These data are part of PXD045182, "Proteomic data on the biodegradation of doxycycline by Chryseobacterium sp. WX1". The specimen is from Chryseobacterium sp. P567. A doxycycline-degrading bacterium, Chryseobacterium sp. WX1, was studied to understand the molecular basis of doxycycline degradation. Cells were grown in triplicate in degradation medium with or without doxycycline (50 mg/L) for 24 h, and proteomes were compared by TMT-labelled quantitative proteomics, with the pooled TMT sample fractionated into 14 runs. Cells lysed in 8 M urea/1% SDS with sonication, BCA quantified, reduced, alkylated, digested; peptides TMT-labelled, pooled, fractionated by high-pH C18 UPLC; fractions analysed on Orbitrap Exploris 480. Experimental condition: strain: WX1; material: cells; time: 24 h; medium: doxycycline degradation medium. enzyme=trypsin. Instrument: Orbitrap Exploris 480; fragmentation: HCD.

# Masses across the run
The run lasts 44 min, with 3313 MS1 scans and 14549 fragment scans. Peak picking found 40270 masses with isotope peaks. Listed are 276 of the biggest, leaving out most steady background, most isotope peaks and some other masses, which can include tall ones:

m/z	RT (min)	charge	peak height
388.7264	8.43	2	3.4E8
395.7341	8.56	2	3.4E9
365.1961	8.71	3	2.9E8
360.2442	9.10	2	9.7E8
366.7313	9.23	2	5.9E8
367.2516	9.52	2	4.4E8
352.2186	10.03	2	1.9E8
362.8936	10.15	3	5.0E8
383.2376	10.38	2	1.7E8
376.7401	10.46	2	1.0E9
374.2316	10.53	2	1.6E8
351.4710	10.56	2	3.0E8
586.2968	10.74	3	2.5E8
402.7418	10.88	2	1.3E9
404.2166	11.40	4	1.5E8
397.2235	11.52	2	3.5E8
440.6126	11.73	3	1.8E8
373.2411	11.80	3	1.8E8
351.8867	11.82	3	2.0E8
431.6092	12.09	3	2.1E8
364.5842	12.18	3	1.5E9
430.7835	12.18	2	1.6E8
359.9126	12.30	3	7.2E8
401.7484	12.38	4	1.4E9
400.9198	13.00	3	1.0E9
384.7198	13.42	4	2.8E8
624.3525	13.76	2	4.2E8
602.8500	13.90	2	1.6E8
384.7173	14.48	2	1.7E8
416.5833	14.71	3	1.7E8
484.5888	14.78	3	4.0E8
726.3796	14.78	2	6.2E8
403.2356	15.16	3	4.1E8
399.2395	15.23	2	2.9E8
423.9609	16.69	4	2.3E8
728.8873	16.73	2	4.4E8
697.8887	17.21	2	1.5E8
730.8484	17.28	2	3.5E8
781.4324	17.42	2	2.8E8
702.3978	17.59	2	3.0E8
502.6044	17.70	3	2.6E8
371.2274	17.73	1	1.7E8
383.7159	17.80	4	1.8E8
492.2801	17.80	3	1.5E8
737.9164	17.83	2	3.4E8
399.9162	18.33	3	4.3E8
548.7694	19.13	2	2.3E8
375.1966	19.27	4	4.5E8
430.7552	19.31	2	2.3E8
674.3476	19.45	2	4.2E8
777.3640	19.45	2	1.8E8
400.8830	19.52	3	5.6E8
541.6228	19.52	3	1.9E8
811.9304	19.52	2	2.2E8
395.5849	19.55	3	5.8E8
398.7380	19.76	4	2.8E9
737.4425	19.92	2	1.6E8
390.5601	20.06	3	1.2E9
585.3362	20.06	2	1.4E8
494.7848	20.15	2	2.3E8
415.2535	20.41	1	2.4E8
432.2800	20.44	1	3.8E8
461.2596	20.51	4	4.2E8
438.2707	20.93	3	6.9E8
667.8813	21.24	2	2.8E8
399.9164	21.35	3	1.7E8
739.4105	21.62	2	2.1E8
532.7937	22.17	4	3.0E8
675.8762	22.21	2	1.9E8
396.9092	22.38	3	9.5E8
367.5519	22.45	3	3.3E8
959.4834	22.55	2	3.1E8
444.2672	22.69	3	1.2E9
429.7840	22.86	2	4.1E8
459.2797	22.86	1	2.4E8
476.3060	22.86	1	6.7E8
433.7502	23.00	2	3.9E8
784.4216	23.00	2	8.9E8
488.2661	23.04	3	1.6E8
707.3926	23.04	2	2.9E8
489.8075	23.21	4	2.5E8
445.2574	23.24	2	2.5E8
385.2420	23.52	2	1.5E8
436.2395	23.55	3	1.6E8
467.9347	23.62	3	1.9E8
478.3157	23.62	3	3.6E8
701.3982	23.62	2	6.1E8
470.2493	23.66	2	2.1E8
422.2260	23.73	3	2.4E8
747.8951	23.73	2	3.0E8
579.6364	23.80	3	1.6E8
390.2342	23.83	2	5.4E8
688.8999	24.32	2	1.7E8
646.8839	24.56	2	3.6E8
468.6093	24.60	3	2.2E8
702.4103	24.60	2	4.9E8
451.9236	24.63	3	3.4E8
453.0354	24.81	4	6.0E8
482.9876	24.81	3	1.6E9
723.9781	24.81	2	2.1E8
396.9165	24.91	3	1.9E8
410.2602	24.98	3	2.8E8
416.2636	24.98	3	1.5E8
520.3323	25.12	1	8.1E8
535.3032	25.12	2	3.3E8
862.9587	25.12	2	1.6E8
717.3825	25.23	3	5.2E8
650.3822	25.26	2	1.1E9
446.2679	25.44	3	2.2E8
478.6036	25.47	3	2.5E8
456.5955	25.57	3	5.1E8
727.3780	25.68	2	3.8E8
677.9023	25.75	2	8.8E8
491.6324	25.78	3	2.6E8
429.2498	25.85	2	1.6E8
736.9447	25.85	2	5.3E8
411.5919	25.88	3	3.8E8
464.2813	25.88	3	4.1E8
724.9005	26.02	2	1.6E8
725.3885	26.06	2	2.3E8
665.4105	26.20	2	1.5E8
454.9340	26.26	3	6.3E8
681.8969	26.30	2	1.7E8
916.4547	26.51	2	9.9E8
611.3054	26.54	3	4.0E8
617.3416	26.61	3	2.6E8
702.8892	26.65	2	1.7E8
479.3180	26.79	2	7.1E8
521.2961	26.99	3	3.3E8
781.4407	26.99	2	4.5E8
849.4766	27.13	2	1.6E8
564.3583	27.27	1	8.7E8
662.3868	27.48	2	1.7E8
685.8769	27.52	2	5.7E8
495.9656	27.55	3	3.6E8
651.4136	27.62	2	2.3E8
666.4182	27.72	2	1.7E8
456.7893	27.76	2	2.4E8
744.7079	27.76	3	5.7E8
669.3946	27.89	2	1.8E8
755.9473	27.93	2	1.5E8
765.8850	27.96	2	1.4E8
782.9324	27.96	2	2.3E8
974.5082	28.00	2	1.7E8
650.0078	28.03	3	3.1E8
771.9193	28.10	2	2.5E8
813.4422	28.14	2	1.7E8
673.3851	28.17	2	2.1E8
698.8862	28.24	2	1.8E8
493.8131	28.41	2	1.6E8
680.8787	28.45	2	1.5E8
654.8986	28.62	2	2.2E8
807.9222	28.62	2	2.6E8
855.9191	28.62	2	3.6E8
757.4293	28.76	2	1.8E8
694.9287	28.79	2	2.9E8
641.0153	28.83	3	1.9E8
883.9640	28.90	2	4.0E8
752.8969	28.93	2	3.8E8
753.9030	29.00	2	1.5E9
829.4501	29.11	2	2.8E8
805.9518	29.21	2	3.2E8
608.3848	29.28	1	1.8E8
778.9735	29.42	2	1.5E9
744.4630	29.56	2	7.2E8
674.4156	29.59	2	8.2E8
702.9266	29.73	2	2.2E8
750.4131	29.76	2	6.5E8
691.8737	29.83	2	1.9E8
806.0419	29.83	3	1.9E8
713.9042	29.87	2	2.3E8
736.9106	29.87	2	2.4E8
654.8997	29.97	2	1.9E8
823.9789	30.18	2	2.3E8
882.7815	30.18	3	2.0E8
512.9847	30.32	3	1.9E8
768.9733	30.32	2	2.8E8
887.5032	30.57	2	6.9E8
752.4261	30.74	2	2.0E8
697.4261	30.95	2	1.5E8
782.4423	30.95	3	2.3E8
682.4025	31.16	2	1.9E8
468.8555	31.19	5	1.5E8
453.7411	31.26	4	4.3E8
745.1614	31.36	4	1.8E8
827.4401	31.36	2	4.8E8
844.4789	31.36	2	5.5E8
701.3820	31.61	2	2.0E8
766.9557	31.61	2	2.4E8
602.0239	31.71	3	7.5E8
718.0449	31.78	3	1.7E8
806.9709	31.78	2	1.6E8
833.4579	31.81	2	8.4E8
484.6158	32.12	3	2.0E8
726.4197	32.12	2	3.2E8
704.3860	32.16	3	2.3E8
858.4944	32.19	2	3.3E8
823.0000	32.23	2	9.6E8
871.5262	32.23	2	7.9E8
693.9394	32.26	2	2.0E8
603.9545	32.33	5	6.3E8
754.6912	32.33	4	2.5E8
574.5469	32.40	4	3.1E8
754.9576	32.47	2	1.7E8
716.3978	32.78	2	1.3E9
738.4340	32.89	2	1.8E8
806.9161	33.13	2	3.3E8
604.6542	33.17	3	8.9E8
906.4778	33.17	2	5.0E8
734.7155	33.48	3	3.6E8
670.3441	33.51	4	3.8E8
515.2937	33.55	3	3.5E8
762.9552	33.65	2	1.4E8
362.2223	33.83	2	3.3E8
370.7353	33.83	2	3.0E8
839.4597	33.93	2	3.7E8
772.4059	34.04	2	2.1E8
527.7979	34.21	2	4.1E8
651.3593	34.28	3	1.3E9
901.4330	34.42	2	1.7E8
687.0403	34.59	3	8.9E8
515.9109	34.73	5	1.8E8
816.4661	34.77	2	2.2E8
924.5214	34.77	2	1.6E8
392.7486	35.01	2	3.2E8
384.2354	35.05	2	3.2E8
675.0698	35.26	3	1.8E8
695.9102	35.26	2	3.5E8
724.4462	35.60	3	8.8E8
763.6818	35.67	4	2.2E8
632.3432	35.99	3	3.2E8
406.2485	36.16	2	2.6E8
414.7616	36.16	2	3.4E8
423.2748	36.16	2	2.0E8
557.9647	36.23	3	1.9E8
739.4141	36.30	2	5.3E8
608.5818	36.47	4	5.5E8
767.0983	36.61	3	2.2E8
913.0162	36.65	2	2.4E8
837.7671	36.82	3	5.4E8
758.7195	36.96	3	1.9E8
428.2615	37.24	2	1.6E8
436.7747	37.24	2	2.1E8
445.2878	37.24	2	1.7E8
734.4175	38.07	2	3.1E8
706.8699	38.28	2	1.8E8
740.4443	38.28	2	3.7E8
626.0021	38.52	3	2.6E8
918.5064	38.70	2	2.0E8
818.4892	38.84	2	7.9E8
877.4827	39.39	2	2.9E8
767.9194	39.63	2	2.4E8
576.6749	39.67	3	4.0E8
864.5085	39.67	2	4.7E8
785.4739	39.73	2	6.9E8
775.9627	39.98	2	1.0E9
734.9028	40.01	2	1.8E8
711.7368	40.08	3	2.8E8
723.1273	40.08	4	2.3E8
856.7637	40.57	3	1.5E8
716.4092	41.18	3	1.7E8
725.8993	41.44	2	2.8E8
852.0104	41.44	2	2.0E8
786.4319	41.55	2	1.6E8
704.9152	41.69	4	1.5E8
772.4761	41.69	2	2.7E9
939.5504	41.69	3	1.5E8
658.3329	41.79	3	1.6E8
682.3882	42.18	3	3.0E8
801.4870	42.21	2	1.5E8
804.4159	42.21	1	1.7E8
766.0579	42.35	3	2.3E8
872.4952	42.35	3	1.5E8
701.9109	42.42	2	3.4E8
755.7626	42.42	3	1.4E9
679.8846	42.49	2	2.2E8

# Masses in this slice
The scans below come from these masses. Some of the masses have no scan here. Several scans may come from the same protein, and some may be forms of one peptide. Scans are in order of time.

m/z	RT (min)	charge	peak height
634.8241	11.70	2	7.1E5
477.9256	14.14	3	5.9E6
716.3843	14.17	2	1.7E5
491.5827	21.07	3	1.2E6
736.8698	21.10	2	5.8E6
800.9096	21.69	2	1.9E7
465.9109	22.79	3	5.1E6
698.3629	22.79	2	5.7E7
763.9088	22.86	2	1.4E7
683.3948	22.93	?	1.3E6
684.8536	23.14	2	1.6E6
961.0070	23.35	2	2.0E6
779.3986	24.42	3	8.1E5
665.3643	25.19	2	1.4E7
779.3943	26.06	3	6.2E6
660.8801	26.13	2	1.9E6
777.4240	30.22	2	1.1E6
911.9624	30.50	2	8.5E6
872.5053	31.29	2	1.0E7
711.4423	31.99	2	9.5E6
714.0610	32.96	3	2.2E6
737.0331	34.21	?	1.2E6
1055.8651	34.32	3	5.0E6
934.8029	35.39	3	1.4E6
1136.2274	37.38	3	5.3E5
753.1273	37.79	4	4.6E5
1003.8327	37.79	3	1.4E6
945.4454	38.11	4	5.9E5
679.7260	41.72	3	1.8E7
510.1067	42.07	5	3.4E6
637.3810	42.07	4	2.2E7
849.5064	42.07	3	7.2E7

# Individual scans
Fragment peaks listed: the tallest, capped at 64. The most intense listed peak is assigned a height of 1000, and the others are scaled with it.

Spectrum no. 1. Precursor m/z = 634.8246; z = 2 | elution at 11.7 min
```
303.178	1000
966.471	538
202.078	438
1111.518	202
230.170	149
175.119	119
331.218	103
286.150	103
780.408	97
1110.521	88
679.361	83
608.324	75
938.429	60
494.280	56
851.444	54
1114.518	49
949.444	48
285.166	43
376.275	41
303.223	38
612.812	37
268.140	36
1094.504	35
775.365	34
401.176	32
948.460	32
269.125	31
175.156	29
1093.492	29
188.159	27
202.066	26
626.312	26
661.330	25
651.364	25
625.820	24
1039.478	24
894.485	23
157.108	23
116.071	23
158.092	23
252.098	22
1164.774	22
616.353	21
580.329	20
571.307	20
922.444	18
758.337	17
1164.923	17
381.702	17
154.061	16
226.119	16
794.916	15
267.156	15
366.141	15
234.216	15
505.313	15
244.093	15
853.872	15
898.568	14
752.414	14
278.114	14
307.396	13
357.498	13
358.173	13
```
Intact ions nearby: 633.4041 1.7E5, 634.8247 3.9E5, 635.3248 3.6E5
Ranked matches:
1. (tmt)-TYNATADQR, probability 99%
Protein: Sialate O-acetylesterase (EU348_20840, A0A411DT41, Chryseobacterium indologenes)
Assignments:
175.119: y1
303.178: y2
661.330: y6
775.365: y7
938.429: y8
331.218: b1
494.280: b2
608.324: b3
679.361: b4
780.408: b5
851.444: b6
966.471: b7
157.108: y1-H2O
158.092: y1-NH3
285.166: y2-H2O
286.150: y2-NH3
401.176: y3-NH3
758.337: y7-NH3
948.460: b7-H2O
949.444: b7-NH3
303.223: a1
580.329: a3
651.364: a4
752.414: a5
625.820: prec-H2O²⁺
626.312: prec-NH3²⁺
244.093: int DQ
278.114: int YN
358.173: int NATA
230.170: whole tag

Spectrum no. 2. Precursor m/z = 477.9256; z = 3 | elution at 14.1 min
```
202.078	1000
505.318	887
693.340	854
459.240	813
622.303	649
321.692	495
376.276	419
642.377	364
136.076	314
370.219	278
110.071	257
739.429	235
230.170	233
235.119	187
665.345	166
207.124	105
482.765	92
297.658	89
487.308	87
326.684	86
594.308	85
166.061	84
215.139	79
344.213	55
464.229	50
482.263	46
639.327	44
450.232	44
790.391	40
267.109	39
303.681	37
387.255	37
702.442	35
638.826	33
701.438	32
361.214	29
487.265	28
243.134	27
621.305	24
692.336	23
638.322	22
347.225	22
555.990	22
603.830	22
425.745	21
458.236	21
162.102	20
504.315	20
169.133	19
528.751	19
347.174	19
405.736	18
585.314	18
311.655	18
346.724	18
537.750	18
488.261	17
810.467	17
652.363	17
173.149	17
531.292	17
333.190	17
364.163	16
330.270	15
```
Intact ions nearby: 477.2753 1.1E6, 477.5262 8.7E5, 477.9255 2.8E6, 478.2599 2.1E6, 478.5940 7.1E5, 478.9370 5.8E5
Ranked matches:
1. (tmt)-NDYAPHEK(tmt), probability 99%
Protein: Damage-inducible protein DinB (EU348_19345, A0A411DS84, Chryseobacterium indologenes)
Assignments:
376.276: y1
505.318: y2
642.377: y3
321.692: y3²⁺
739.429: y4
370.219: y4²⁺
810.467: y5
405.736: y5²⁺
487.265: y6²⁺
344.213: b1
459.240: b2
622.303: b3
693.340: b4
790.391: b5
464.229: b6²⁺
528.751: b7²⁺
487.308: y2-H2O
361.214: y4-H2O²⁺
594.308: a3
665.345: a4
207.124: int PH-CO
235.119: int PH
267.109: int HE
364.163: int PHE
110.071: immonium H
136.076: immonium Y
230.170: whole tag

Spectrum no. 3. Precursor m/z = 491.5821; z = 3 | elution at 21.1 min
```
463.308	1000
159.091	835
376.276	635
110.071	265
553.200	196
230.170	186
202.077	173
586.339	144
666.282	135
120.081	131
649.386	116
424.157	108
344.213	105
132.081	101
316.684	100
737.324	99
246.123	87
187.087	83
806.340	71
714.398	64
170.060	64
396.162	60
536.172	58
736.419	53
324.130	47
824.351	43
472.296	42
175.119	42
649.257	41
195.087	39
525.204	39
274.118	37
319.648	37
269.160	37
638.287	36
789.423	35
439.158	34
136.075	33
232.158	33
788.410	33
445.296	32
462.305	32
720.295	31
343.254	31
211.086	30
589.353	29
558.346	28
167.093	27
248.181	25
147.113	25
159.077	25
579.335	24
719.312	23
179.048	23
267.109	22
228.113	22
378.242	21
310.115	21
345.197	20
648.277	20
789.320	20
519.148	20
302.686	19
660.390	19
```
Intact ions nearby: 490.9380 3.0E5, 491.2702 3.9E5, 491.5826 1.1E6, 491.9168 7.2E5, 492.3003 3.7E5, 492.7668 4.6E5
Ranked matches:
1. NDGHELASWSK(tmt), probability 99%
Protein: Damage-inducible protein DinB (EU348_19345, A0A411DS84, Chryseobacterium indologenes)
Assignments:
376.276: y1
463.308: y2
232.158: y2²⁺
649.386: y3
736.419: y4
424.157: b4
553.200: b5
666.282: b6
737.324: b7
824.351: b8
445.296: y2-H2O
316.684: y3-NH3²⁺
536.172: b5-NH3
648.277: b6-H2O
649.257: b6-NH3
719.312: b7-H2O
720.295: b7-NH3
806.340: b8-H2O
396.162: a4
525.204: a5
638.287: a6
159.077: int AS
167.093: int GH-CO
195.087: int GH
246.123: int SW-CO
267.109: int HE
274.118: int SW
310.115: int DGH
324.130: int GHE
439.158: int DGHE
110.071: immonium H
159.091: immonium W
230.170: whole tag

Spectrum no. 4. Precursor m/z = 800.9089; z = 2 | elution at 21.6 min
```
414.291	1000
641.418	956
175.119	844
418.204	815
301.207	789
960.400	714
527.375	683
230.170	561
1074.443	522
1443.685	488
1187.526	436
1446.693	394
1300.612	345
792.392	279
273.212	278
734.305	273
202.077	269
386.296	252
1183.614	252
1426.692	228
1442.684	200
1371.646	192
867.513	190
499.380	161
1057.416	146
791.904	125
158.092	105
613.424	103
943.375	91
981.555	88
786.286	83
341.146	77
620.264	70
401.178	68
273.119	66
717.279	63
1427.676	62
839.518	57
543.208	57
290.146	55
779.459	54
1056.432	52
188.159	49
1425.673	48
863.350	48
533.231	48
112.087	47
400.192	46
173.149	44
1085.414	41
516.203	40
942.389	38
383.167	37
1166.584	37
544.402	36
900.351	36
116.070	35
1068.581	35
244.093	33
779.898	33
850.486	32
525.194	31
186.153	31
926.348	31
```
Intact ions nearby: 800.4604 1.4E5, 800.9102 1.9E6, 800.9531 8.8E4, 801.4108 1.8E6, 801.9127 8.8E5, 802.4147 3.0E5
Ranked matches:
1. (tmt)-ALINPENSDQDR, probability 99%
Protein: 5-carboxymethyl-2-hydroxymuconate Delta-isomerase (EU348_01270, A0A411DHJ0, Chryseobacterium indologenes)
Assignments:
175.119: y1
290.146: y2
418.204: y3
533.231: y4
620.264: y5
734.305: y6
863.350: y7
960.400: y8
1074.443: y9
1187.526: y10
1300.612: y11
301.207: b1
414.291: b2
527.375: b3
641.418: b4
867.513: b6
981.555: b7
1068.581: b8
1183.614: b9
1426.692: b11
158.092: y1-NH3
273.119: y2-NH3
400.192: y3-H2O
401.178: y3-NH3
516.203: y4-NH3
717.279: y6-NH3
942.389: y8-H2O
943.375: y8-NH3
1056.432: y9-H2O
1057.416: y9-NH3
850.486: b6-NH3
1166.584: b9-NH3
273.212: a1
386.296: a2
499.380: a3
613.424: a4
839.518: a6
791.904: prec-H2O²⁺
792.392: prec-NH3²⁺
244.093: int EN
341.146: int NPE
543.208: int PENSD
112.087: immonium R-NH3
230.170: whole tag

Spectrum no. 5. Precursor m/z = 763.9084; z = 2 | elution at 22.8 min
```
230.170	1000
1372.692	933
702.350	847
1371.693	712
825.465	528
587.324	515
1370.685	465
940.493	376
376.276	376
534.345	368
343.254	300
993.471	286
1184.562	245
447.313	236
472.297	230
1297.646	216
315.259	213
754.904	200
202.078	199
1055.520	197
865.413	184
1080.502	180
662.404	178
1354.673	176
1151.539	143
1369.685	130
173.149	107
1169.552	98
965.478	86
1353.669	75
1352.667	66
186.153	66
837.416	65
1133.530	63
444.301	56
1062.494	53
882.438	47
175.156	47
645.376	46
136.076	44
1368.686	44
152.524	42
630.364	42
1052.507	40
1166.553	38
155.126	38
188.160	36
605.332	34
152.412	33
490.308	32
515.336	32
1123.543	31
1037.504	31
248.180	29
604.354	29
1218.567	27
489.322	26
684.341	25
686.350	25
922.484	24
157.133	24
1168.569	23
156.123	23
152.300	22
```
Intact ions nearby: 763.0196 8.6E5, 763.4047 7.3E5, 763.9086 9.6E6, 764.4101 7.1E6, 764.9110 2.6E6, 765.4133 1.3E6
Ranked matches:
1. (tmt)-LEDDYQSAK(tmt), probability 99%
Protein: Damage-inducible protein DinB (EU348_19345, A0A411DS84, Chryseobacterium indologenes)
Assignments:
376.276: y1
447.313: y2
534.345: y3
662.404: y4
825.465: y5
940.493: y6
1055.520: y7
1184.562: y8
343.254: b1
472.297: b2
587.324: b3
702.350: b4
865.413: b5
993.471: b6
1080.502: b7
1151.539: b8
645.376: y4-NH3
922.484: y6-H2O
1037.504: y7-H2O
1166.553: y8-H2O
684.341: b4-H2O
1062.494: b7-H2O
1133.530: b8-H2O
315.259: a1
444.301: a2
837.416: a5
965.478: a6
1052.507: a7
1123.543: a8
754.904: prec-H2O²⁺
136.076: immonium Y
230.170: whole tag

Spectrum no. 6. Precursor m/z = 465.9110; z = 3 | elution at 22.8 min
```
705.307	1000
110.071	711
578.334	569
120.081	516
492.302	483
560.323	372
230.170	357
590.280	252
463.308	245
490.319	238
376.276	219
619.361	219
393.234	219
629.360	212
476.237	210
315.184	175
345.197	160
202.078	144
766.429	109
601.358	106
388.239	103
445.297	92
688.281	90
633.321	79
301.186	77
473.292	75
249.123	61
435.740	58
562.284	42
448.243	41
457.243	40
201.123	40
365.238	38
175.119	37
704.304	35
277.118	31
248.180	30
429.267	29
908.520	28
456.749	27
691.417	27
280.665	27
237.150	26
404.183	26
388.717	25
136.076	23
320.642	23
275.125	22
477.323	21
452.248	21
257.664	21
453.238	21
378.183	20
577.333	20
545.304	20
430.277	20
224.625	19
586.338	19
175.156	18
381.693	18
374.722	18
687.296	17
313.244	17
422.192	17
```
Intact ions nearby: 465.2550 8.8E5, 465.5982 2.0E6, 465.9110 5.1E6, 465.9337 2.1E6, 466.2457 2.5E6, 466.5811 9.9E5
Ranked matches:
1. (tmt)-DMNDLDSK(tmt), probability 98%
Protein: DUF4294 domain-containing protein (EU348_21200, A0A411DTA9, Chryseobacterium indologenes)
Assignments:
376.276: y1
463.308: y2
578.334: y3
691.417: y4
345.197: b1
476.237: b2
590.280: b3
705.307: b4
445.297: y2-H2O
560.323: y3-H2O
280.665: y3-H2O²⁺
687.296: b4-H2O
688.281: b4-NH3
448.243: a2
562.284: a3
230.170: whole tag

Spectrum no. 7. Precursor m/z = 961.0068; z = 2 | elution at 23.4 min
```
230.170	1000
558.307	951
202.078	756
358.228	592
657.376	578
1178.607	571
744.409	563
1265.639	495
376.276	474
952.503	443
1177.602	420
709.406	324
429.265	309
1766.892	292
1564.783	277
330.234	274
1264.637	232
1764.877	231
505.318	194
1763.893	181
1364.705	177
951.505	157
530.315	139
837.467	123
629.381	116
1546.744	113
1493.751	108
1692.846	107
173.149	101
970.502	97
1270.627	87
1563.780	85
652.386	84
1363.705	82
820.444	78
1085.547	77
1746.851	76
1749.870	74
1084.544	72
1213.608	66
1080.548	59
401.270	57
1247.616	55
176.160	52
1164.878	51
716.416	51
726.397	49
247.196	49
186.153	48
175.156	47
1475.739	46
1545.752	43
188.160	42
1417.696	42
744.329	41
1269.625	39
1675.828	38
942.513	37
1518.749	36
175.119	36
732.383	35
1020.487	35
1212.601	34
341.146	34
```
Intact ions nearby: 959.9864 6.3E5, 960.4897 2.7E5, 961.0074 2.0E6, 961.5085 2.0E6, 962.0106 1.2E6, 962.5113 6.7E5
Ranked matches:
1. (tmt)-QAEVSPENQGFEK(tmt), probability 99%
Protein: Phosphoenolpyruvate carboxykinase (ATP) (pckA, A0A411DR61, Chryseobacterium indologenes)
Assignments:
376.276: y1
505.318: y2
652.386: y3
709.406: y4
837.467: y5
951.505: y6
1080.548: y7
1177.602: y8
1264.637: y9
1363.705: y10
1563.780: y12
358.228: b1
429.265: b2
558.307: b3
657.376: b4
744.409: b5
970.502: b7
1084.544: b8
1212.601: b9
1269.625: b10
820.444: y5-NH3
1247.616: y9-NH3
1546.744: y12-NH3
726.397: b5-H2O
330.234: a1
401.270: a2
530.315: a3
629.381: a4
716.416: a5
942.513: a7
341.146: int PEN
230.170: whole tag
1085.547: b8 isotope
1178.607: y8 isotope

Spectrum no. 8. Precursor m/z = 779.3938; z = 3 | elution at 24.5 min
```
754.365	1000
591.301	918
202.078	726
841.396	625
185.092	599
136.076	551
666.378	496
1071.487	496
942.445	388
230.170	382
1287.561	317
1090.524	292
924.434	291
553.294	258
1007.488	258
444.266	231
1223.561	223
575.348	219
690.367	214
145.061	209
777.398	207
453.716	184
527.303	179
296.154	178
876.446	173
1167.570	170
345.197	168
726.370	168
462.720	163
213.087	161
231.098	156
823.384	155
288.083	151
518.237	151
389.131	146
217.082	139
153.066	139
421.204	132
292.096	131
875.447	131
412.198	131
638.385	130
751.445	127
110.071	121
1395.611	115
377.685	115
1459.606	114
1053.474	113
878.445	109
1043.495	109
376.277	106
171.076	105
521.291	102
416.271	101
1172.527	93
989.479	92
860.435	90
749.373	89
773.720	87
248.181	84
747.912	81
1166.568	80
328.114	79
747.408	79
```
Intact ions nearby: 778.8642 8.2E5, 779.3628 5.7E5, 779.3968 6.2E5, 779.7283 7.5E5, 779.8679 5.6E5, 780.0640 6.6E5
Ranked matches: unknown

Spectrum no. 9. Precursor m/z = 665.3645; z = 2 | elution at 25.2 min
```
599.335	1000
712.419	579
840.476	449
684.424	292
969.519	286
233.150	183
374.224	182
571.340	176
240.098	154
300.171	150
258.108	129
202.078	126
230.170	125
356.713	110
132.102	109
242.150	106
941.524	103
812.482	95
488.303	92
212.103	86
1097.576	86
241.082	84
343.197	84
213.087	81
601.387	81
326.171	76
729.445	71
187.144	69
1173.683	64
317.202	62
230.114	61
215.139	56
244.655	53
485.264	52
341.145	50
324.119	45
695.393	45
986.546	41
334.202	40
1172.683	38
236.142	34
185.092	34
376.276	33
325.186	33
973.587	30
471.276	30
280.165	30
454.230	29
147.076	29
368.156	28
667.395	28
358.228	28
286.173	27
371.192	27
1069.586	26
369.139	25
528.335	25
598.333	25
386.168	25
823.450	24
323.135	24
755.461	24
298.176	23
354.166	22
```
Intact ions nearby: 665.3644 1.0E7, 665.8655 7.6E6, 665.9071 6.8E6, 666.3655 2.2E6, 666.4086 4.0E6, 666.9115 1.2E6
Ranked matches:
1. (tmt)-SGPQLQEQTI, probability 99%
Protein: Phosphoenolpyruvate carboxykinase (ATP) (pckA, A0A411DR61, Chryseobacterium indologenes)
Assignments:
132.102: y1
233.150: y2
317.202: b1
374.224: b2
471.276: b3
599.335: b4
712.419: b5
840.476: b6
969.519: b7
1097.576: b8
215.139: y2-H2O
343.197: y3-H2O
695.393: b5-NH3
823.450: b6-NH3
571.340: a4
684.424: a5
812.482: a6
941.524: a7
1069.586: a8
212.103: int QT-H2O
230.114: int QT
240.098: int QE-H2O
242.150: int QL
258.108: int QE
368.156: int QEQ-H2O
371.192: int LQE
386.168: int QEQ
230.170: whole tag

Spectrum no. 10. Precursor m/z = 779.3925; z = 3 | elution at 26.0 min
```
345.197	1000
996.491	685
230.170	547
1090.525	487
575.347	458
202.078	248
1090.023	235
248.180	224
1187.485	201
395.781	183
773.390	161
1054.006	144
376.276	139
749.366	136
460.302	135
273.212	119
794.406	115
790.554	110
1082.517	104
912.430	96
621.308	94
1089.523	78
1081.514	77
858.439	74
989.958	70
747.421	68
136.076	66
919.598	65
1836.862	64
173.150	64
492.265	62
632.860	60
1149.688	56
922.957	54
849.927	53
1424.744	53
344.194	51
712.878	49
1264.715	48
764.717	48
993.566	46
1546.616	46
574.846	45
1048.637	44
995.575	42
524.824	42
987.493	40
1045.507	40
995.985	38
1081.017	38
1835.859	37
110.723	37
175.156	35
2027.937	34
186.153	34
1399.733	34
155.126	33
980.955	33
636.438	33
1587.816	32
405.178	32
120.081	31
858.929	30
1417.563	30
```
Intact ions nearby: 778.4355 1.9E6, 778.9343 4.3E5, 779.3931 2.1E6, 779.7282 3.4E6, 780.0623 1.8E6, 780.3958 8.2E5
Ranked matches:
1. (tmt)-N(deam)FEQYC(cam)DTEEGK(tmt)K(tmt), probability 99%
Protein: Phosphoenolpyruvate carboxykinase (ATP) (pckA, A0A411DR61, Chryseobacterium indologenes)
Assignments:
376.276: y1
790.554: y3
395.781: y3²⁺
919.598: y4
460.302: y4²⁺
1048.637: y5
524.824: y5²⁺
1149.688: y6
575.347: y6²⁺
1264.715: y7
632.860: y7²⁺
1424.744: y8
712.878: y8²⁺
1587.816: y9
794.406: y9²⁺
858.439: y10²⁺
922.957: y11²⁺
996.491: y12²⁺
345.197: b1
492.265: b2
621.308: b3
749.366: b4
912.430: b5
1187.485: b7
1546.616: b10
980.955: b12²⁺
849.927: y10-NH3²⁺
987.493: y12-H2O²⁺
773.390: prec-H2O³⁺
405.178: int FEQ
120.081: immonium F
136.076: immonium Y
230.170: whole tag

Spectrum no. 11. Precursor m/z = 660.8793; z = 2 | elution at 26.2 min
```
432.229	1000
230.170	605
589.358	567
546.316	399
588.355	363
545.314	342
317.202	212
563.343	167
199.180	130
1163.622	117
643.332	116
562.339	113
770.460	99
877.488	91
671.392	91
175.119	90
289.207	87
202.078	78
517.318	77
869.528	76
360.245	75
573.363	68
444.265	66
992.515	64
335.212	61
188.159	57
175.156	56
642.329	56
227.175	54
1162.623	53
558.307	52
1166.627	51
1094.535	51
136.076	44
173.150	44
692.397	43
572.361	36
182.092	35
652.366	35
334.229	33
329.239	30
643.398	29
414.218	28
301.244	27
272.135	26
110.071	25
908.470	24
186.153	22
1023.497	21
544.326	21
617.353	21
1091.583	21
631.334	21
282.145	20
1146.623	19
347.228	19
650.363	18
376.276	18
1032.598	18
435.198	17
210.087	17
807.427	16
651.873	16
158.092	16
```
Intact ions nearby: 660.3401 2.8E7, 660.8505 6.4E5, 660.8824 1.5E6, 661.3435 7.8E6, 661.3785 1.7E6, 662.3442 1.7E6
Ranked matches:
1. (tmt)-VDNIVVYNR, probability 90%
Protein: Propionyl-CoA synthetase (prpE, A0A411DN80, Chryseobacterium indologenes)
Assignments:
175.119: y1
650.363: y5
877.488: y7
992.515: y8
329.239: b1
444.265: b2
558.307: b3
671.392: b4
770.460: b5
869.528: b6
1032.598: b7
158.092: y1-NH3
272.135: y2-NH3
435.198: y3-NH3
301.244: a1
643.398: a4
651.873: prec-H2O²⁺
652.366: prec-NH3²⁺
136.076: immonium Y
230.170: whole tag

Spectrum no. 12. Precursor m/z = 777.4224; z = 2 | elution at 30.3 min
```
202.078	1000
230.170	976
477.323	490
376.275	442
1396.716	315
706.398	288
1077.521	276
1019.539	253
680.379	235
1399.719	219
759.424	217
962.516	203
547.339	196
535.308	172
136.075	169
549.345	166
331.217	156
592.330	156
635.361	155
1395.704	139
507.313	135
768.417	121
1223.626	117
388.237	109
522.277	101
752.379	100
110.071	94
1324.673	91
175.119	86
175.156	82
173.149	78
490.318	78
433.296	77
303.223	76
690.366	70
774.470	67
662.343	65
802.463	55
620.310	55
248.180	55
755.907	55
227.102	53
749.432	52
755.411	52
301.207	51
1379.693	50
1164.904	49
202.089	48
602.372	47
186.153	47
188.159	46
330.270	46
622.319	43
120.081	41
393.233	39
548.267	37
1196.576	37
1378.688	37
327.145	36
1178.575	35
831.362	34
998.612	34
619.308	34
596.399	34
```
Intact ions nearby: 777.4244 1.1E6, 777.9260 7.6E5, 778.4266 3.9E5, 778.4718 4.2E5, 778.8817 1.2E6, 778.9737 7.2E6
Ranked matches:
1. (tmt)-TGFGPLC(cam)DTK(tmt), probability 99%
Protein: Histidine ammonia-lyase (hutH, A0AAJ1VLR7, Chryseobacterium gambrini)
Assignments:
376.275: y1
477.323: y2
752.379: y4
1019.539: y7
1223.626: y9
331.217: b1
388.237: b2
535.308: b3
592.330: b4
802.463: b6
1077.521: b8
1178.575: b9
303.223: a1
507.313: a3
774.470: a6
768.417: prec-H2O²⁺
120.081: immonium F
230.170: whole tag

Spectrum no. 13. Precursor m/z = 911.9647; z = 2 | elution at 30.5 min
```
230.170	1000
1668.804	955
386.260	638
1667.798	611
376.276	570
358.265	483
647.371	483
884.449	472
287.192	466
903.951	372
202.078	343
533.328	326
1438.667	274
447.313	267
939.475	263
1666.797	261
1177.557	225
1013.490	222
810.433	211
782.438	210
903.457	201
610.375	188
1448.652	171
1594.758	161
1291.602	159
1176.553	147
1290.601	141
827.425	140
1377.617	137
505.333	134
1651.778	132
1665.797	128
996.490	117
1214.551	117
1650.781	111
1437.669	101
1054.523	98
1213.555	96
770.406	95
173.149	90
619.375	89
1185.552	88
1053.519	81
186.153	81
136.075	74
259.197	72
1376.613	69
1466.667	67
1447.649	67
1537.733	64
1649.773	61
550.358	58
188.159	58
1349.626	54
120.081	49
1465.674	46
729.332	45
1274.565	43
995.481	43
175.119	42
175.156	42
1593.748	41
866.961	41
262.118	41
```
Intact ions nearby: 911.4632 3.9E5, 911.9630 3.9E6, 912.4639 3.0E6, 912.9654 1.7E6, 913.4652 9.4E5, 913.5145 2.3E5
Ranked matches:
1. (tmt)-GVFNYEGGC(cam)YAK(tmt), probability 99%
Protein: Phosphoenolpyruvate carboxykinase (ATP) (pckA, A0A411DR61, Chryseobacterium indologenes)
Assignments:
376.276: y1
447.313: y2
610.375: y3
770.406: y4
827.425: y5
884.449: y6
1013.490: y7
1176.553: y8
1290.601: y9
1437.669: y10
287.192: b1
386.260: b2
533.328: b3
647.371: b4
810.433: b5
939.475: b6
996.490: b7
1053.519: b8
1213.555: b9
1376.613: b10
1447.649: b11
995.481: y7-H2O
259.197: a1
358.265: a2
505.333: a3
619.375: a4
782.438: a5
1185.552: a9
903.457: prec-NH3²⁺
262.118: int FN
120.081: immonium F
136.075: immonium Y
230.170: whole tag
1054.523: b8 isotope
1214.551: b9 isotope
1291.602: y9 isotope

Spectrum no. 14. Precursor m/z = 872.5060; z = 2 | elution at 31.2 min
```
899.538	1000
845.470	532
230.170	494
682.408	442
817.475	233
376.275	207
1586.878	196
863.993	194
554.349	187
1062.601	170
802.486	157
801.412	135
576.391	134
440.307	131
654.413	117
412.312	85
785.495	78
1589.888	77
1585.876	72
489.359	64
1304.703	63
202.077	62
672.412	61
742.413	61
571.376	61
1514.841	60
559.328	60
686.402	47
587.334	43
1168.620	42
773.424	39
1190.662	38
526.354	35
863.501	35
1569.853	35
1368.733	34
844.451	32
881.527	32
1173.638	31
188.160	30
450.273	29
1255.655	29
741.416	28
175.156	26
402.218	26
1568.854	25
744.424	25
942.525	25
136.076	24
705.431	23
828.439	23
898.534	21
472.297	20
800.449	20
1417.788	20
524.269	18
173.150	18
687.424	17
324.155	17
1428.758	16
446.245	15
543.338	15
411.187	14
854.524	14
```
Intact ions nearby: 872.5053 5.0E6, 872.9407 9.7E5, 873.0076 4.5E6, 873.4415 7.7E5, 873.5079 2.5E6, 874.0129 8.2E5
Ranked matches:
1. (tmt)-PLNQYPPESLK(tmt), probability 99%
Protein: DUF4294 domain-containing protein (EU348_21200, A0A411DTA9, Chryseobacterium indologenes)
Assignments:
376.275: y1
489.359: y2
576.391: y3
705.431: y4
802.486: y5
899.538: y6
450.273: y6²⁺
1062.601: y7
1190.662: y8
1304.703: y9
1417.788: y10
440.307: b2
554.349: b3
682.408: b4
845.470: b5
942.525: b6
1168.620: b8
1255.655: b9
1368.733: b10
687.424: y4-H2O
881.527: y6-H2O
1173.638: y8-NH3
828.439: b5-NH3
412.312: a2
526.354: a3
654.413: a4
817.475: a5
863.501: prec-H2O²⁺
863.993: prec-NH3²⁺
324.155: int PPE
411.187: int PPES
524.269: int PPESL
136.076: immonium Y
230.170: whole tag

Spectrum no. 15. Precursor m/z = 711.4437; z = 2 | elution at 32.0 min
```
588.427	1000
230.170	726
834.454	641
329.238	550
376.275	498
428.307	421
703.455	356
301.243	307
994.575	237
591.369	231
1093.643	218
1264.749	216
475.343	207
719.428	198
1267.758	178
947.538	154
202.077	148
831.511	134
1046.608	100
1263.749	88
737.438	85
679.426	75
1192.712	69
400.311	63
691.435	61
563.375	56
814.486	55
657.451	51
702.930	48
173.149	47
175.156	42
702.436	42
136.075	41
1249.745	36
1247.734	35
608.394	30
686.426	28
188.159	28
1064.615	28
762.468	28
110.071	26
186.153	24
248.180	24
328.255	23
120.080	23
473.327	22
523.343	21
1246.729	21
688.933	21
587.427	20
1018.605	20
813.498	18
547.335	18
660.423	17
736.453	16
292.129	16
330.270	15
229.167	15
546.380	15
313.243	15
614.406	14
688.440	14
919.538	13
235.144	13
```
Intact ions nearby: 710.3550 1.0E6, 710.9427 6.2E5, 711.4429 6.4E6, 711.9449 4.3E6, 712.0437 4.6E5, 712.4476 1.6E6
Ranked matches:
1. (tmt)-VVYQN(deam)LVK(tmt), probability 99%
Protein: 2,3-bisphosphoglycerate-independent phosphoglycerate mutase (gpmI, A0A411DTC7, Chryseobacterium indologenes)
Assignments:
376.275: y1
475.343: y2
588.427: y3
703.455: y4
831.511: y5
994.575: y6
1093.643: y7
329.238: b1
428.307: b2
591.369: b3
719.428: b4
834.454: b5
947.538: b6
1046.608: b7
686.426: y4-NH3
814.486: y5-NH3
301.243: a1
400.311: a2
563.375: a3
691.435: a4
919.538: a6
702.436: prec-H2O²⁺
702.930: prec-NH3²⁺
292.129: int YQ
136.075: immonium Y
230.170: whole tag

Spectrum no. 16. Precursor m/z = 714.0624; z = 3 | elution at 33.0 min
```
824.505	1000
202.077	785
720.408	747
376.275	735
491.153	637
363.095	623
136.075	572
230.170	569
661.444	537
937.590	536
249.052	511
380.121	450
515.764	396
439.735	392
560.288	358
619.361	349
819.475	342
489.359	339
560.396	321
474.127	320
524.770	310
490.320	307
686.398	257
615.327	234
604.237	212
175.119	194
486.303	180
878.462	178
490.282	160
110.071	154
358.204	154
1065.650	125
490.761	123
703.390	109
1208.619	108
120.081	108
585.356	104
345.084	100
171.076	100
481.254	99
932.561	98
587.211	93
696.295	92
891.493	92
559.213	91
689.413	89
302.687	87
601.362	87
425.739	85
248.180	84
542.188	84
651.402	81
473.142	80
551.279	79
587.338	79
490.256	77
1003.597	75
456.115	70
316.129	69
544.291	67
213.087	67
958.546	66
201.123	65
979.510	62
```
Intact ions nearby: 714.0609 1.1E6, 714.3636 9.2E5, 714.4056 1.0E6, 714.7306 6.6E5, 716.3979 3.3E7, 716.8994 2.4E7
Ranked matches:
1. (tmt)-M(ox)IPQYTSAALVTENK(tmt), probability 99%
Protein: Histidine ammonia-lyase (hutH, A0AAJ1VLR7, Chryseobacterium gambrini)
Assignments:
376.275: y1
490.320: y2
619.361: y3
720.408: y4
819.475: y5
932.561: y6
1003.597: y7
587.338: b3
878.462: b5
979.510: b6
1208.619: b9
651.402: b4-CH4SO
136.075: immonium Y
230.170: whole tag

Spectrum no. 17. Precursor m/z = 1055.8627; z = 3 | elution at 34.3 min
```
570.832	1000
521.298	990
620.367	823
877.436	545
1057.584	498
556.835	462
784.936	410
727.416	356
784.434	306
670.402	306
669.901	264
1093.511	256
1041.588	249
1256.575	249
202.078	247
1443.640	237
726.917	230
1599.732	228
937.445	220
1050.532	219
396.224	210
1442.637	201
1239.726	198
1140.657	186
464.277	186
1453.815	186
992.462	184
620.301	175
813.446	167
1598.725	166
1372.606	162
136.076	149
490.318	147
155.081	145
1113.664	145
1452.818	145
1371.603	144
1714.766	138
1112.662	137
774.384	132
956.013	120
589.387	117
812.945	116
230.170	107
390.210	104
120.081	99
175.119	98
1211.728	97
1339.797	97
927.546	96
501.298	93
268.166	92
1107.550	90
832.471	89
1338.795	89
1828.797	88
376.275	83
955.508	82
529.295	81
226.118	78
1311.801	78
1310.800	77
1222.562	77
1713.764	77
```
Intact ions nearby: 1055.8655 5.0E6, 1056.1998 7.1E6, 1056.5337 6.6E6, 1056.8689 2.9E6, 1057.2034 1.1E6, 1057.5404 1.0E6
Ranked matches:
1. (tmt)-RDALLENVVVNN(deam)GVADYTDGSITENTR, probability 80%
2. (tmt)-RDALLENVVVN(deam)NGVADYTDGSITENTR, probability 15%
Protein: Phosphoenolpyruvate carboxykinase (ATP) (pckA, A0A411DR61, Chryseobacterium indologenes)
Assignments for the first candidate:
175.119: y1
390.210: y3
620.301: y5
877.436: y8
992.462: y9
1093.511: y10
1256.575: y11
1371.603: y12
1442.637: y13
1598.725: y15
1713.764: y16
501.298: b2
927.546: b6
464.277: b6²⁺
1041.588: b7
521.298: b7²⁺
1140.657: b8
570.832: b8²⁺
1239.726: b9
620.367: b9²⁺
1338.795: b10
669.901: b10²⁺
726.917: b11²⁺
784.434: b12²⁺
812.945: b13²⁺
955.508: b16²⁺
1112.662: a8
1211.728: a9
1310.800: a10
136.076: immonium Y
230.170: whole tag
670.402: b10²⁺ isotope
727.416: b11²⁺ isotope
784.936: b12²⁺ isotope
813.446: b13²⁺ isotope
956.013: b16²⁺ isotope
1113.664: a8 isotope
1311.801: a10 isotope
1339.797: b10 isotope
1372.606: y12 isotope
1443.640: y13 isotope
1599.732: y15 isotope
1714.766: y16 isotope

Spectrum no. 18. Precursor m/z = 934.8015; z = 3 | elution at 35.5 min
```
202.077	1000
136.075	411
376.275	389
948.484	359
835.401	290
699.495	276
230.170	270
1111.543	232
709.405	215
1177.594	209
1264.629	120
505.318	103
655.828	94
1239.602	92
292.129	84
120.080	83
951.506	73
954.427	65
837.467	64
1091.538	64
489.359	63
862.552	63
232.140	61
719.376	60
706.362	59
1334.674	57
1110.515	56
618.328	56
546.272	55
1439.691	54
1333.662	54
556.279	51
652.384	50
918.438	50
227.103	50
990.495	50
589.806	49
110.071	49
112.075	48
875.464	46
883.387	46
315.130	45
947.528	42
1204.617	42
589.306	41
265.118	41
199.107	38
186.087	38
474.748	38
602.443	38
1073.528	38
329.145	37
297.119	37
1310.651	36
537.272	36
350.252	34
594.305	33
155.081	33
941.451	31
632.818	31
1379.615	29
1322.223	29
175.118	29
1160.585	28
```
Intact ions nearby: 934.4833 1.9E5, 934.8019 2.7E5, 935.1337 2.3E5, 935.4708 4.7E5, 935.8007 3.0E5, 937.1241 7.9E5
Compared with scan 7, this peptide measures about 881.38 Da heavier. Recurring here: that scan's y1, y2, y3, y4, y5, y6, y8 and y9. Shifted by that mass: that scan's b1 to 1239.602 (b8 here), b2 to 1310.651 (b9 here), b3 to 1439.691 (b10 here).
Ranked matches:
1. (tmt)-PSYEELYQAEVSPENQGFEK(tmt), probability 99%
Protein: Phosphoenolpyruvate carboxykinase (ATP) (pckA, A0A411DR61, Chryseobacterium indologenes)
Assignments:
376.275: y1
505.318: y2
652.384: y3
709.405: y4
837.467: y5
951.506: y6
1177.594: y8
589.306: y8²⁺
1264.629: y9
632.818: y9²⁺
706.362: b4
835.401: b5
948.484: b6
1111.543: b7
1239.602: b8
1310.651: b9
1439.691: b10
1160.585: y8-NH3
186.087: int QG
199.107: int PE-CO
227.103: int PE
292.129: int YQ
329.145: int QAE
120.080: immonium F
136.075: immonium Y
230.170: whole tag
589.806: y8²⁺ isotope

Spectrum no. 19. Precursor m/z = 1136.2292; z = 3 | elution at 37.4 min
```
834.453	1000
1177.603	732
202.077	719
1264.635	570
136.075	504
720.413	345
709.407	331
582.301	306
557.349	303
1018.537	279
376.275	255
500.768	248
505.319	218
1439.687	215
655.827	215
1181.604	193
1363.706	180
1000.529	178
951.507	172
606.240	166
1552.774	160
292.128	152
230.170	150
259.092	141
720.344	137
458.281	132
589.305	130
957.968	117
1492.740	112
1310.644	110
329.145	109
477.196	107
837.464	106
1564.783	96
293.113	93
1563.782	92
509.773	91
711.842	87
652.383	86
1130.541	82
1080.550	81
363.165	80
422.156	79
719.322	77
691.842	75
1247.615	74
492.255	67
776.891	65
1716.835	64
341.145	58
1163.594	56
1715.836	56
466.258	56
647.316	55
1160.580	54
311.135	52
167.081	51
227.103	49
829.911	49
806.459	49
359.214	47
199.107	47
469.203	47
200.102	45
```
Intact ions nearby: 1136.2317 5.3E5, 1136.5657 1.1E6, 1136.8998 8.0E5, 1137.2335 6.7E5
Compared with scan 18, this peptide measures about 604.28 Da heavier. The peaks in common include that scan's y2, y3, y4, y5, y6, y8, y8²⁺ and y9. Shifted by that mass: that scan's b4 to 1310.644 (b9 here), b5 to 1439.687 (b10 here), b6 to 1552.774 (b11 here), b7 to 1715.836 (b12 here).
Ranked matches:
1. (tmt)-EVVYNPSYEELYQAEVSPENQGFEK(tmt), probability 99%
Protein: Phosphoenolpyruvate carboxykinase (ATP) (pckA, A0A411DR61, Chryseobacterium indologenes)
Assignments:
376.275: y1
505.319: y2
652.383: y3
709.407: y4
837.464: y5
951.507: y6
1080.550: y7
1177.603: y8
589.305: y8²⁺
1264.635: y9
1363.706: y10
1492.740: y11
1563.782: y12
359.214: b1
458.281: b2
557.349: b3
720.413: b4
834.453: b5
1018.537: b7
1181.604: b8
1310.644: b9
1439.687: b10
1552.774: b11
1715.836: b12
1160.580: y8-NH3
1247.615: y9-NH3
1000.529: b7-H2O
1163.594: b8-H2O
806.459: a5
1130.541: prec-NH3³⁺
199.107: int PE-CO
200.102: int QA
227.103: int PE
259.092: int EE
292.128: int YQ
293.113: int YE
311.135: int QAE-H2O
329.145: int QAE
341.145: int PEN
363.165: int YQA
422.156: int YEE
469.203: int PENQ
477.196: int PSYE
606.240: int PSYEE
719.322: int PSYEEL
136.075: immonium Y
230.170: whole tag
1564.783: y12 isotope
1716.835: b12 isotope

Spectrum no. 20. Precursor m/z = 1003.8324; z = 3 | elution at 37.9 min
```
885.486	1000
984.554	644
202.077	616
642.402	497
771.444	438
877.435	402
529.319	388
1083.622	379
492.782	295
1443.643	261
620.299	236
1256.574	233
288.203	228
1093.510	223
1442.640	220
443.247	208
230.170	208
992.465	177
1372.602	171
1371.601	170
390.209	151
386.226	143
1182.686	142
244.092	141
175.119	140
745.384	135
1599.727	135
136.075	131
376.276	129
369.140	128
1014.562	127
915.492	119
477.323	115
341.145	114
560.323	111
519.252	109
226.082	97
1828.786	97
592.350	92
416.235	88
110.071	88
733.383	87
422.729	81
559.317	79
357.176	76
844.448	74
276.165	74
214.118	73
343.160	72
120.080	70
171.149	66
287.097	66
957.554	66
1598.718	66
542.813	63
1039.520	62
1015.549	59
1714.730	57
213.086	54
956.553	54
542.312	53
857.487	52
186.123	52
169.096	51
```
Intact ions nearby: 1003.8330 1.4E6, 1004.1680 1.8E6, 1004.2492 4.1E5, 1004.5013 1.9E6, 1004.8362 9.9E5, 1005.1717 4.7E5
Ranked matches:
1. (tmt)-DALLENVVVNN(deam)GVADYTDGSITENTR, probability 85%
2. (tmt)-DALLENVVVN(deam)NGVADYTDGSITENTR, probability 5%
Protein: Phosphoenolpyruvate carboxykinase (ATP) (pckA, A0A411DR61, Chryseobacterium indologenes)
Assignments for the first candidate:
175.119: y1
276.165: y2
390.209: y3
519.252: y4
620.299: y5
733.383: y6
877.435: y8
992.465: y9
1093.510: y10
1256.574: y11
1371.601: y12
1442.640: y13
1598.718: y15
416.235: b2
529.319: b3
642.402: b4
771.444: b5
885.486: b6
984.554: b7
1083.622: b8
1182.686: b9
857.487: a6
186.123: int NV-CO
214.118: int NV
226.082: int EN-H2O
244.092: int EN
287.097: int NN(deam)G
343.160: int ENV
357.176: int LEN
136.075: immonium Y
230.170: whole tag
1372.602: y12 isotope
1443.643: y13 isotope

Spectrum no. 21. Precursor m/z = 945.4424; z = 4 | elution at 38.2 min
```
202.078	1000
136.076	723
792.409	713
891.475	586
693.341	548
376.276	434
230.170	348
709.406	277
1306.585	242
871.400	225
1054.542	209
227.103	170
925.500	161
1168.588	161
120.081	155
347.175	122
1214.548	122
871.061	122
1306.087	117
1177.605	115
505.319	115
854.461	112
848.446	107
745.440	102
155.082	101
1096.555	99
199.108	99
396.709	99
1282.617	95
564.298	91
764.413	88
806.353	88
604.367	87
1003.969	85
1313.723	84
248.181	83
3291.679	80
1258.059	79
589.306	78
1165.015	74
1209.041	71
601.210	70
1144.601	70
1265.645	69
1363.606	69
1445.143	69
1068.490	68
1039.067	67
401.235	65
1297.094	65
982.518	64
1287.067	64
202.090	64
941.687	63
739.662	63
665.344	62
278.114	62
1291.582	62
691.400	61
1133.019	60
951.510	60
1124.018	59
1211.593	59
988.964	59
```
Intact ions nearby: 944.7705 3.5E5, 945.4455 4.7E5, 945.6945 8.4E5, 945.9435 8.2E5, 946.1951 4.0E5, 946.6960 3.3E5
Ranked matches:
1. (tmt)-GNYEVVYNPSYEELYQAEVSPENQGFEK(tmt) and a calcium ion in place of two protons (+37.947 Da), position not fixed by the fragments, probability 40%
2. none of these, probability 60%
Protein: Phosphoenolpyruvate carboxykinase (ATP) (pckA, A0A411DR61, Chryseobacterium indologenes), if the peptide is right
Assignments:
376.276: y1
505.319: y2
709.406: y4
951.510: y6
1177.605: y8
589.306: y8²⁺
1306.087: y20²⁺
401.235: b2
564.298: b3
693.341: b4
792.409: b5
891.475: b6
1054.542: b7
1168.588: b8
1265.645: b9
691.400: y4-H2O
1297.094: y20-H2O²⁺
665.344: a4
764.413: a5
199.108: int PE-CO
227.103: int PE
278.114: int NY
120.081: immonium F
136.076: immonium Y
230.170: whole tag
1306.585: y20²⁺ isotope

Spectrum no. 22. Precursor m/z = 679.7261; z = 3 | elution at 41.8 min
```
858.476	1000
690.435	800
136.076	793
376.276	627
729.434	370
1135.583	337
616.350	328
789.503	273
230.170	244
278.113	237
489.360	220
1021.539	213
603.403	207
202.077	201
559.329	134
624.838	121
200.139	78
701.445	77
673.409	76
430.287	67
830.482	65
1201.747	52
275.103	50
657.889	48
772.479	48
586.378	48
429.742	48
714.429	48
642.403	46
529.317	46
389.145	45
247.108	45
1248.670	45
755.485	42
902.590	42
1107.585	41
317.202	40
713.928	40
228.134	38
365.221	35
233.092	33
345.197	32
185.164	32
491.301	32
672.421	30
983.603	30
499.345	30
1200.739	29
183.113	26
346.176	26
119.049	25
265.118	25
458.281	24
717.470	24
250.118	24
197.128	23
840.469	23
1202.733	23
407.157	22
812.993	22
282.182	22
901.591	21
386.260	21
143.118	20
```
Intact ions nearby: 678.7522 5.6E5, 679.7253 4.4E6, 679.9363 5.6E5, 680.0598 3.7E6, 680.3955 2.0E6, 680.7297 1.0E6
Ranked matches:
1. (tmt)-SIEGLEYNLVSNIK(tmt), probability 99%
Protein: Gliding motility-associated ABC transporter substrate-binding protein GldG (gldG, A0A411DLV2, Chryseobacterium indologenes)
Assignments:
376.276: y1
489.360: y2
603.403: y3
690.435: y4
789.503: y5
902.590: y6
317.202: b1
430.287: b2
559.329: b3
616.350: b4
729.434: b5
858.476: b6
1021.539: b7
1135.583: b8
1248.670: b9
586.378: y3-NH3
672.421: y4-H2O
673.409: y4-NH3
772.479: y5-NH3
840.469: b6-H2O
830.482: a6
1107.585: a8
200.139: int NL-CO
228.134: int NL
250.118: int YN-CO
278.113: int YN
389.145: int EYN-H2O
407.157: int EYN
136.076: immonium Y
230.170: whole tag

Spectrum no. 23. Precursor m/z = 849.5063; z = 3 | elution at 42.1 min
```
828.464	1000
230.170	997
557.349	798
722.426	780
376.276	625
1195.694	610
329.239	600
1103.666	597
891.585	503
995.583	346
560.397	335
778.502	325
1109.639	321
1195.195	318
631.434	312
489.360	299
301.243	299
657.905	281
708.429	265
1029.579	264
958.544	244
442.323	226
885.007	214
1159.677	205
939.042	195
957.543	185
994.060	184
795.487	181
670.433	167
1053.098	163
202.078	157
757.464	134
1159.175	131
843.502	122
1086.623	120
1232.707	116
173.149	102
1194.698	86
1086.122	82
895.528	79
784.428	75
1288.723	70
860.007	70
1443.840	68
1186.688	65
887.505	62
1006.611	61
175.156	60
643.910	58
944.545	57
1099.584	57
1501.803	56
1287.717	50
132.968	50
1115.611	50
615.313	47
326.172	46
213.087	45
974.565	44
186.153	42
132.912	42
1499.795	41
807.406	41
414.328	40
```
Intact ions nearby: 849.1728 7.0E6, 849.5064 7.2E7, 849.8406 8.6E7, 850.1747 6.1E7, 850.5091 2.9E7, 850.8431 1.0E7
Ranked matches:
1. (tmt)-VIDLSAEK(tmt)EPDIFAAIK(tmt), probability 99%
Protein: Phosphoenolpyruvate carboxykinase (ATP) (pckA, A0A411DR61, Chryseobacterium indologenes)
Assignments:
376.276: y1
489.360: y2
560.397: y3
631.434: y4
778.502: y5
891.585: y6
1006.611: y7
1103.666: y8
1232.707: y9
795.487: y10²⁺
860.007: y11²⁺
895.528: y12²⁺
939.042: y13²⁺
995.583: y14²⁺
1053.098: y15²⁺
1109.639: y16²⁺
329.239: b1
442.323: b2
557.349: b3
670.433: b4
757.464: b5
957.543: b7
657.905: b8²⁺
1443.840: b9
722.426: b9²⁺
828.464: b11²⁺
885.007: b12²⁺
958.544: b13²⁺
994.060: b14²⁺
1029.579: b15²⁺
1086.122: b16²⁺
301.243: a1
414.328: a2
843.502: prec-H2O³⁺
213.087: int PD
326.172: int PDI
615.313: int PDIFAA
230.170: whole tag
1086.623: b16²⁺ isotope

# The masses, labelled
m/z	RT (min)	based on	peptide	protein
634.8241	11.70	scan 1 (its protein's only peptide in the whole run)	(tmt)-TYNATADQR	Sialate O-acetylesterase (A0A411DT41) (rests on one peptide)
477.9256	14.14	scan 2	(tmt)-NDYAPHEK(tmt)	Damage-inducible protein DinB (A0A411DS84)
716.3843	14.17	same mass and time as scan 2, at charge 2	(tmt)-NDYAPHEK(tmt)	Damage-inducible protein DinB (A0A411DS84)
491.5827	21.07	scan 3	NDGHELASWSK(tmt)	Damage-inducible protein DinB (A0A411DS84)
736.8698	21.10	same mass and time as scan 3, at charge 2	NDGHELASWSK(tmt)	Damage-inducible protein DinB (A0A411DS84)
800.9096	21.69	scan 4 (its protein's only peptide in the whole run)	(tmt)-ALINPENSDQDR	5-carboxymethyl-2-hydroxymuconate Delta-isomerase (A0A411DHJ0) (rests on one peptide)
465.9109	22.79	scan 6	(tmt)-DMNDLDSK(tmt)	DUF4294 domain-containing protein (A0A411DTA9)
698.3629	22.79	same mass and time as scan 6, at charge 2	(tmt)-DMNDLDSK(tmt)	DUF4294 domain-containing protein (A0A411DTA9)
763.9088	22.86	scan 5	(tmt)-LEDDYQSAK(tmt)	Damage-inducible protein DinB (A0A411DS84)
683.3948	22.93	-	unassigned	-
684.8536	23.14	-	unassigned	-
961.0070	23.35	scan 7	(tmt)-QAEVSPENQGFEK(tmt)	pckA
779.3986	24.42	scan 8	unassigned	-
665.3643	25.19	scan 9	(tmt)-SGPQLQEQTI	pckA
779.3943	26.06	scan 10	(tmt)-N(deam)FEQYC(cam)DTEEGK(tmt)K(tmt)	pckA
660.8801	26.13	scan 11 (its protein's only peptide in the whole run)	(tmt)-VDNIVVYNR	prpE (rests on one peptide)
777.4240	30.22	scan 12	(tmt)-TGFGPLC(cam)DTK(tmt)	hutH
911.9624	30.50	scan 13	(tmt)-GVFNYEGGC(cam)YAK(tmt)	pckA
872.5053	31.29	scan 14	(tmt)-PLNQYPPESLK(tmt)	DUF4294 domain-containing protein (A0A411DTA9)
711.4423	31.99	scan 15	(tmt)-VVYQN(deam)LVK(tmt)	gpmI
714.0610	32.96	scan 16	(tmt)-M(ox)IPQYTSAALVTENK(tmt)	hutH
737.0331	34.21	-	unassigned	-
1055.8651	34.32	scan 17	(tmt)-RDALLENVVVNN(deam)GVADYTDGSITENTR (site uncertain)	pckA
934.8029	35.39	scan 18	(tmt)-PSYEELYQAEVSPENQGFEK(tmt)	pckA
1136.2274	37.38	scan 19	(tmt)-EVVYNPSYEELYQAEVSPENQGFEK(tmt)	pckA
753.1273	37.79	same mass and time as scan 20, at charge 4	(tmt)-DALLENVVVNN(deam)GVADYTDGSITENTR	pckA
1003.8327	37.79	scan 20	(tmt)-DALLENVVVNN(deam)GVADYTDGSITENTR	pckA
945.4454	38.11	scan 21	(tmt)-GNYEVVYNPSYEELYQAEVSPENQGFEK(tmt), carrying a calcium ion in place of two protons (+37.947 Da) at an undetermined site (only a guess)	pckA, if the peptide is right
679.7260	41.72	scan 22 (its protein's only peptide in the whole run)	(tmt)-SIEGLEYNLVSNIK(tmt)	gldG (rests on one peptide)
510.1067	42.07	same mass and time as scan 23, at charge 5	(tmt)-VIDLSAEK(tmt)EPDIFAAIK(tmt)	pckA
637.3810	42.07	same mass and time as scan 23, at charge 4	(tmt)-VIDLSAEK(tmt)EPDIFAAIK(tmt)	pckA
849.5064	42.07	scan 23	(tmt)-VIDLSAEK(tmt)EPDIFAAIK(tmt)	pckA

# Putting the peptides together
- Scans 2, 3 and 5: 3 peptides of Damage-inducible protein DinB (EU348_19345, A0A411DS84, Chryseobacterium indologenes). These scans cover residues 30-37, 86-94 and 113-123 of its 165 residues.
- Scans 6 and 14: 2 peptides of DUF4294 domain-containing protein (EU348_21200, A0A411DTA9, Chryseobacterium indologenes). These scans cover residues 29-39 and 115-122 of its 234 residues.
- Scans 7, 9, 10, 13, 17, 18, 19, 20 and 23: 9 peptides of Phosphoenolpyruvate carboxykinase (ATP) (pckA, A0A411DR61, Chryseobacterium indologenes). These scans cover residues 20-44, 272-327, 513-525 and 529-538 of its 538 residues. Scan 21 may belong here too.
- Scans 12 and 16: 2 peptides of Histidine ammonia-lyase (hutH, A0AAJ1VLR7, Chryseobacterium gambrini). These scans cover residues 55-64 and 377-391 of its 495 residues.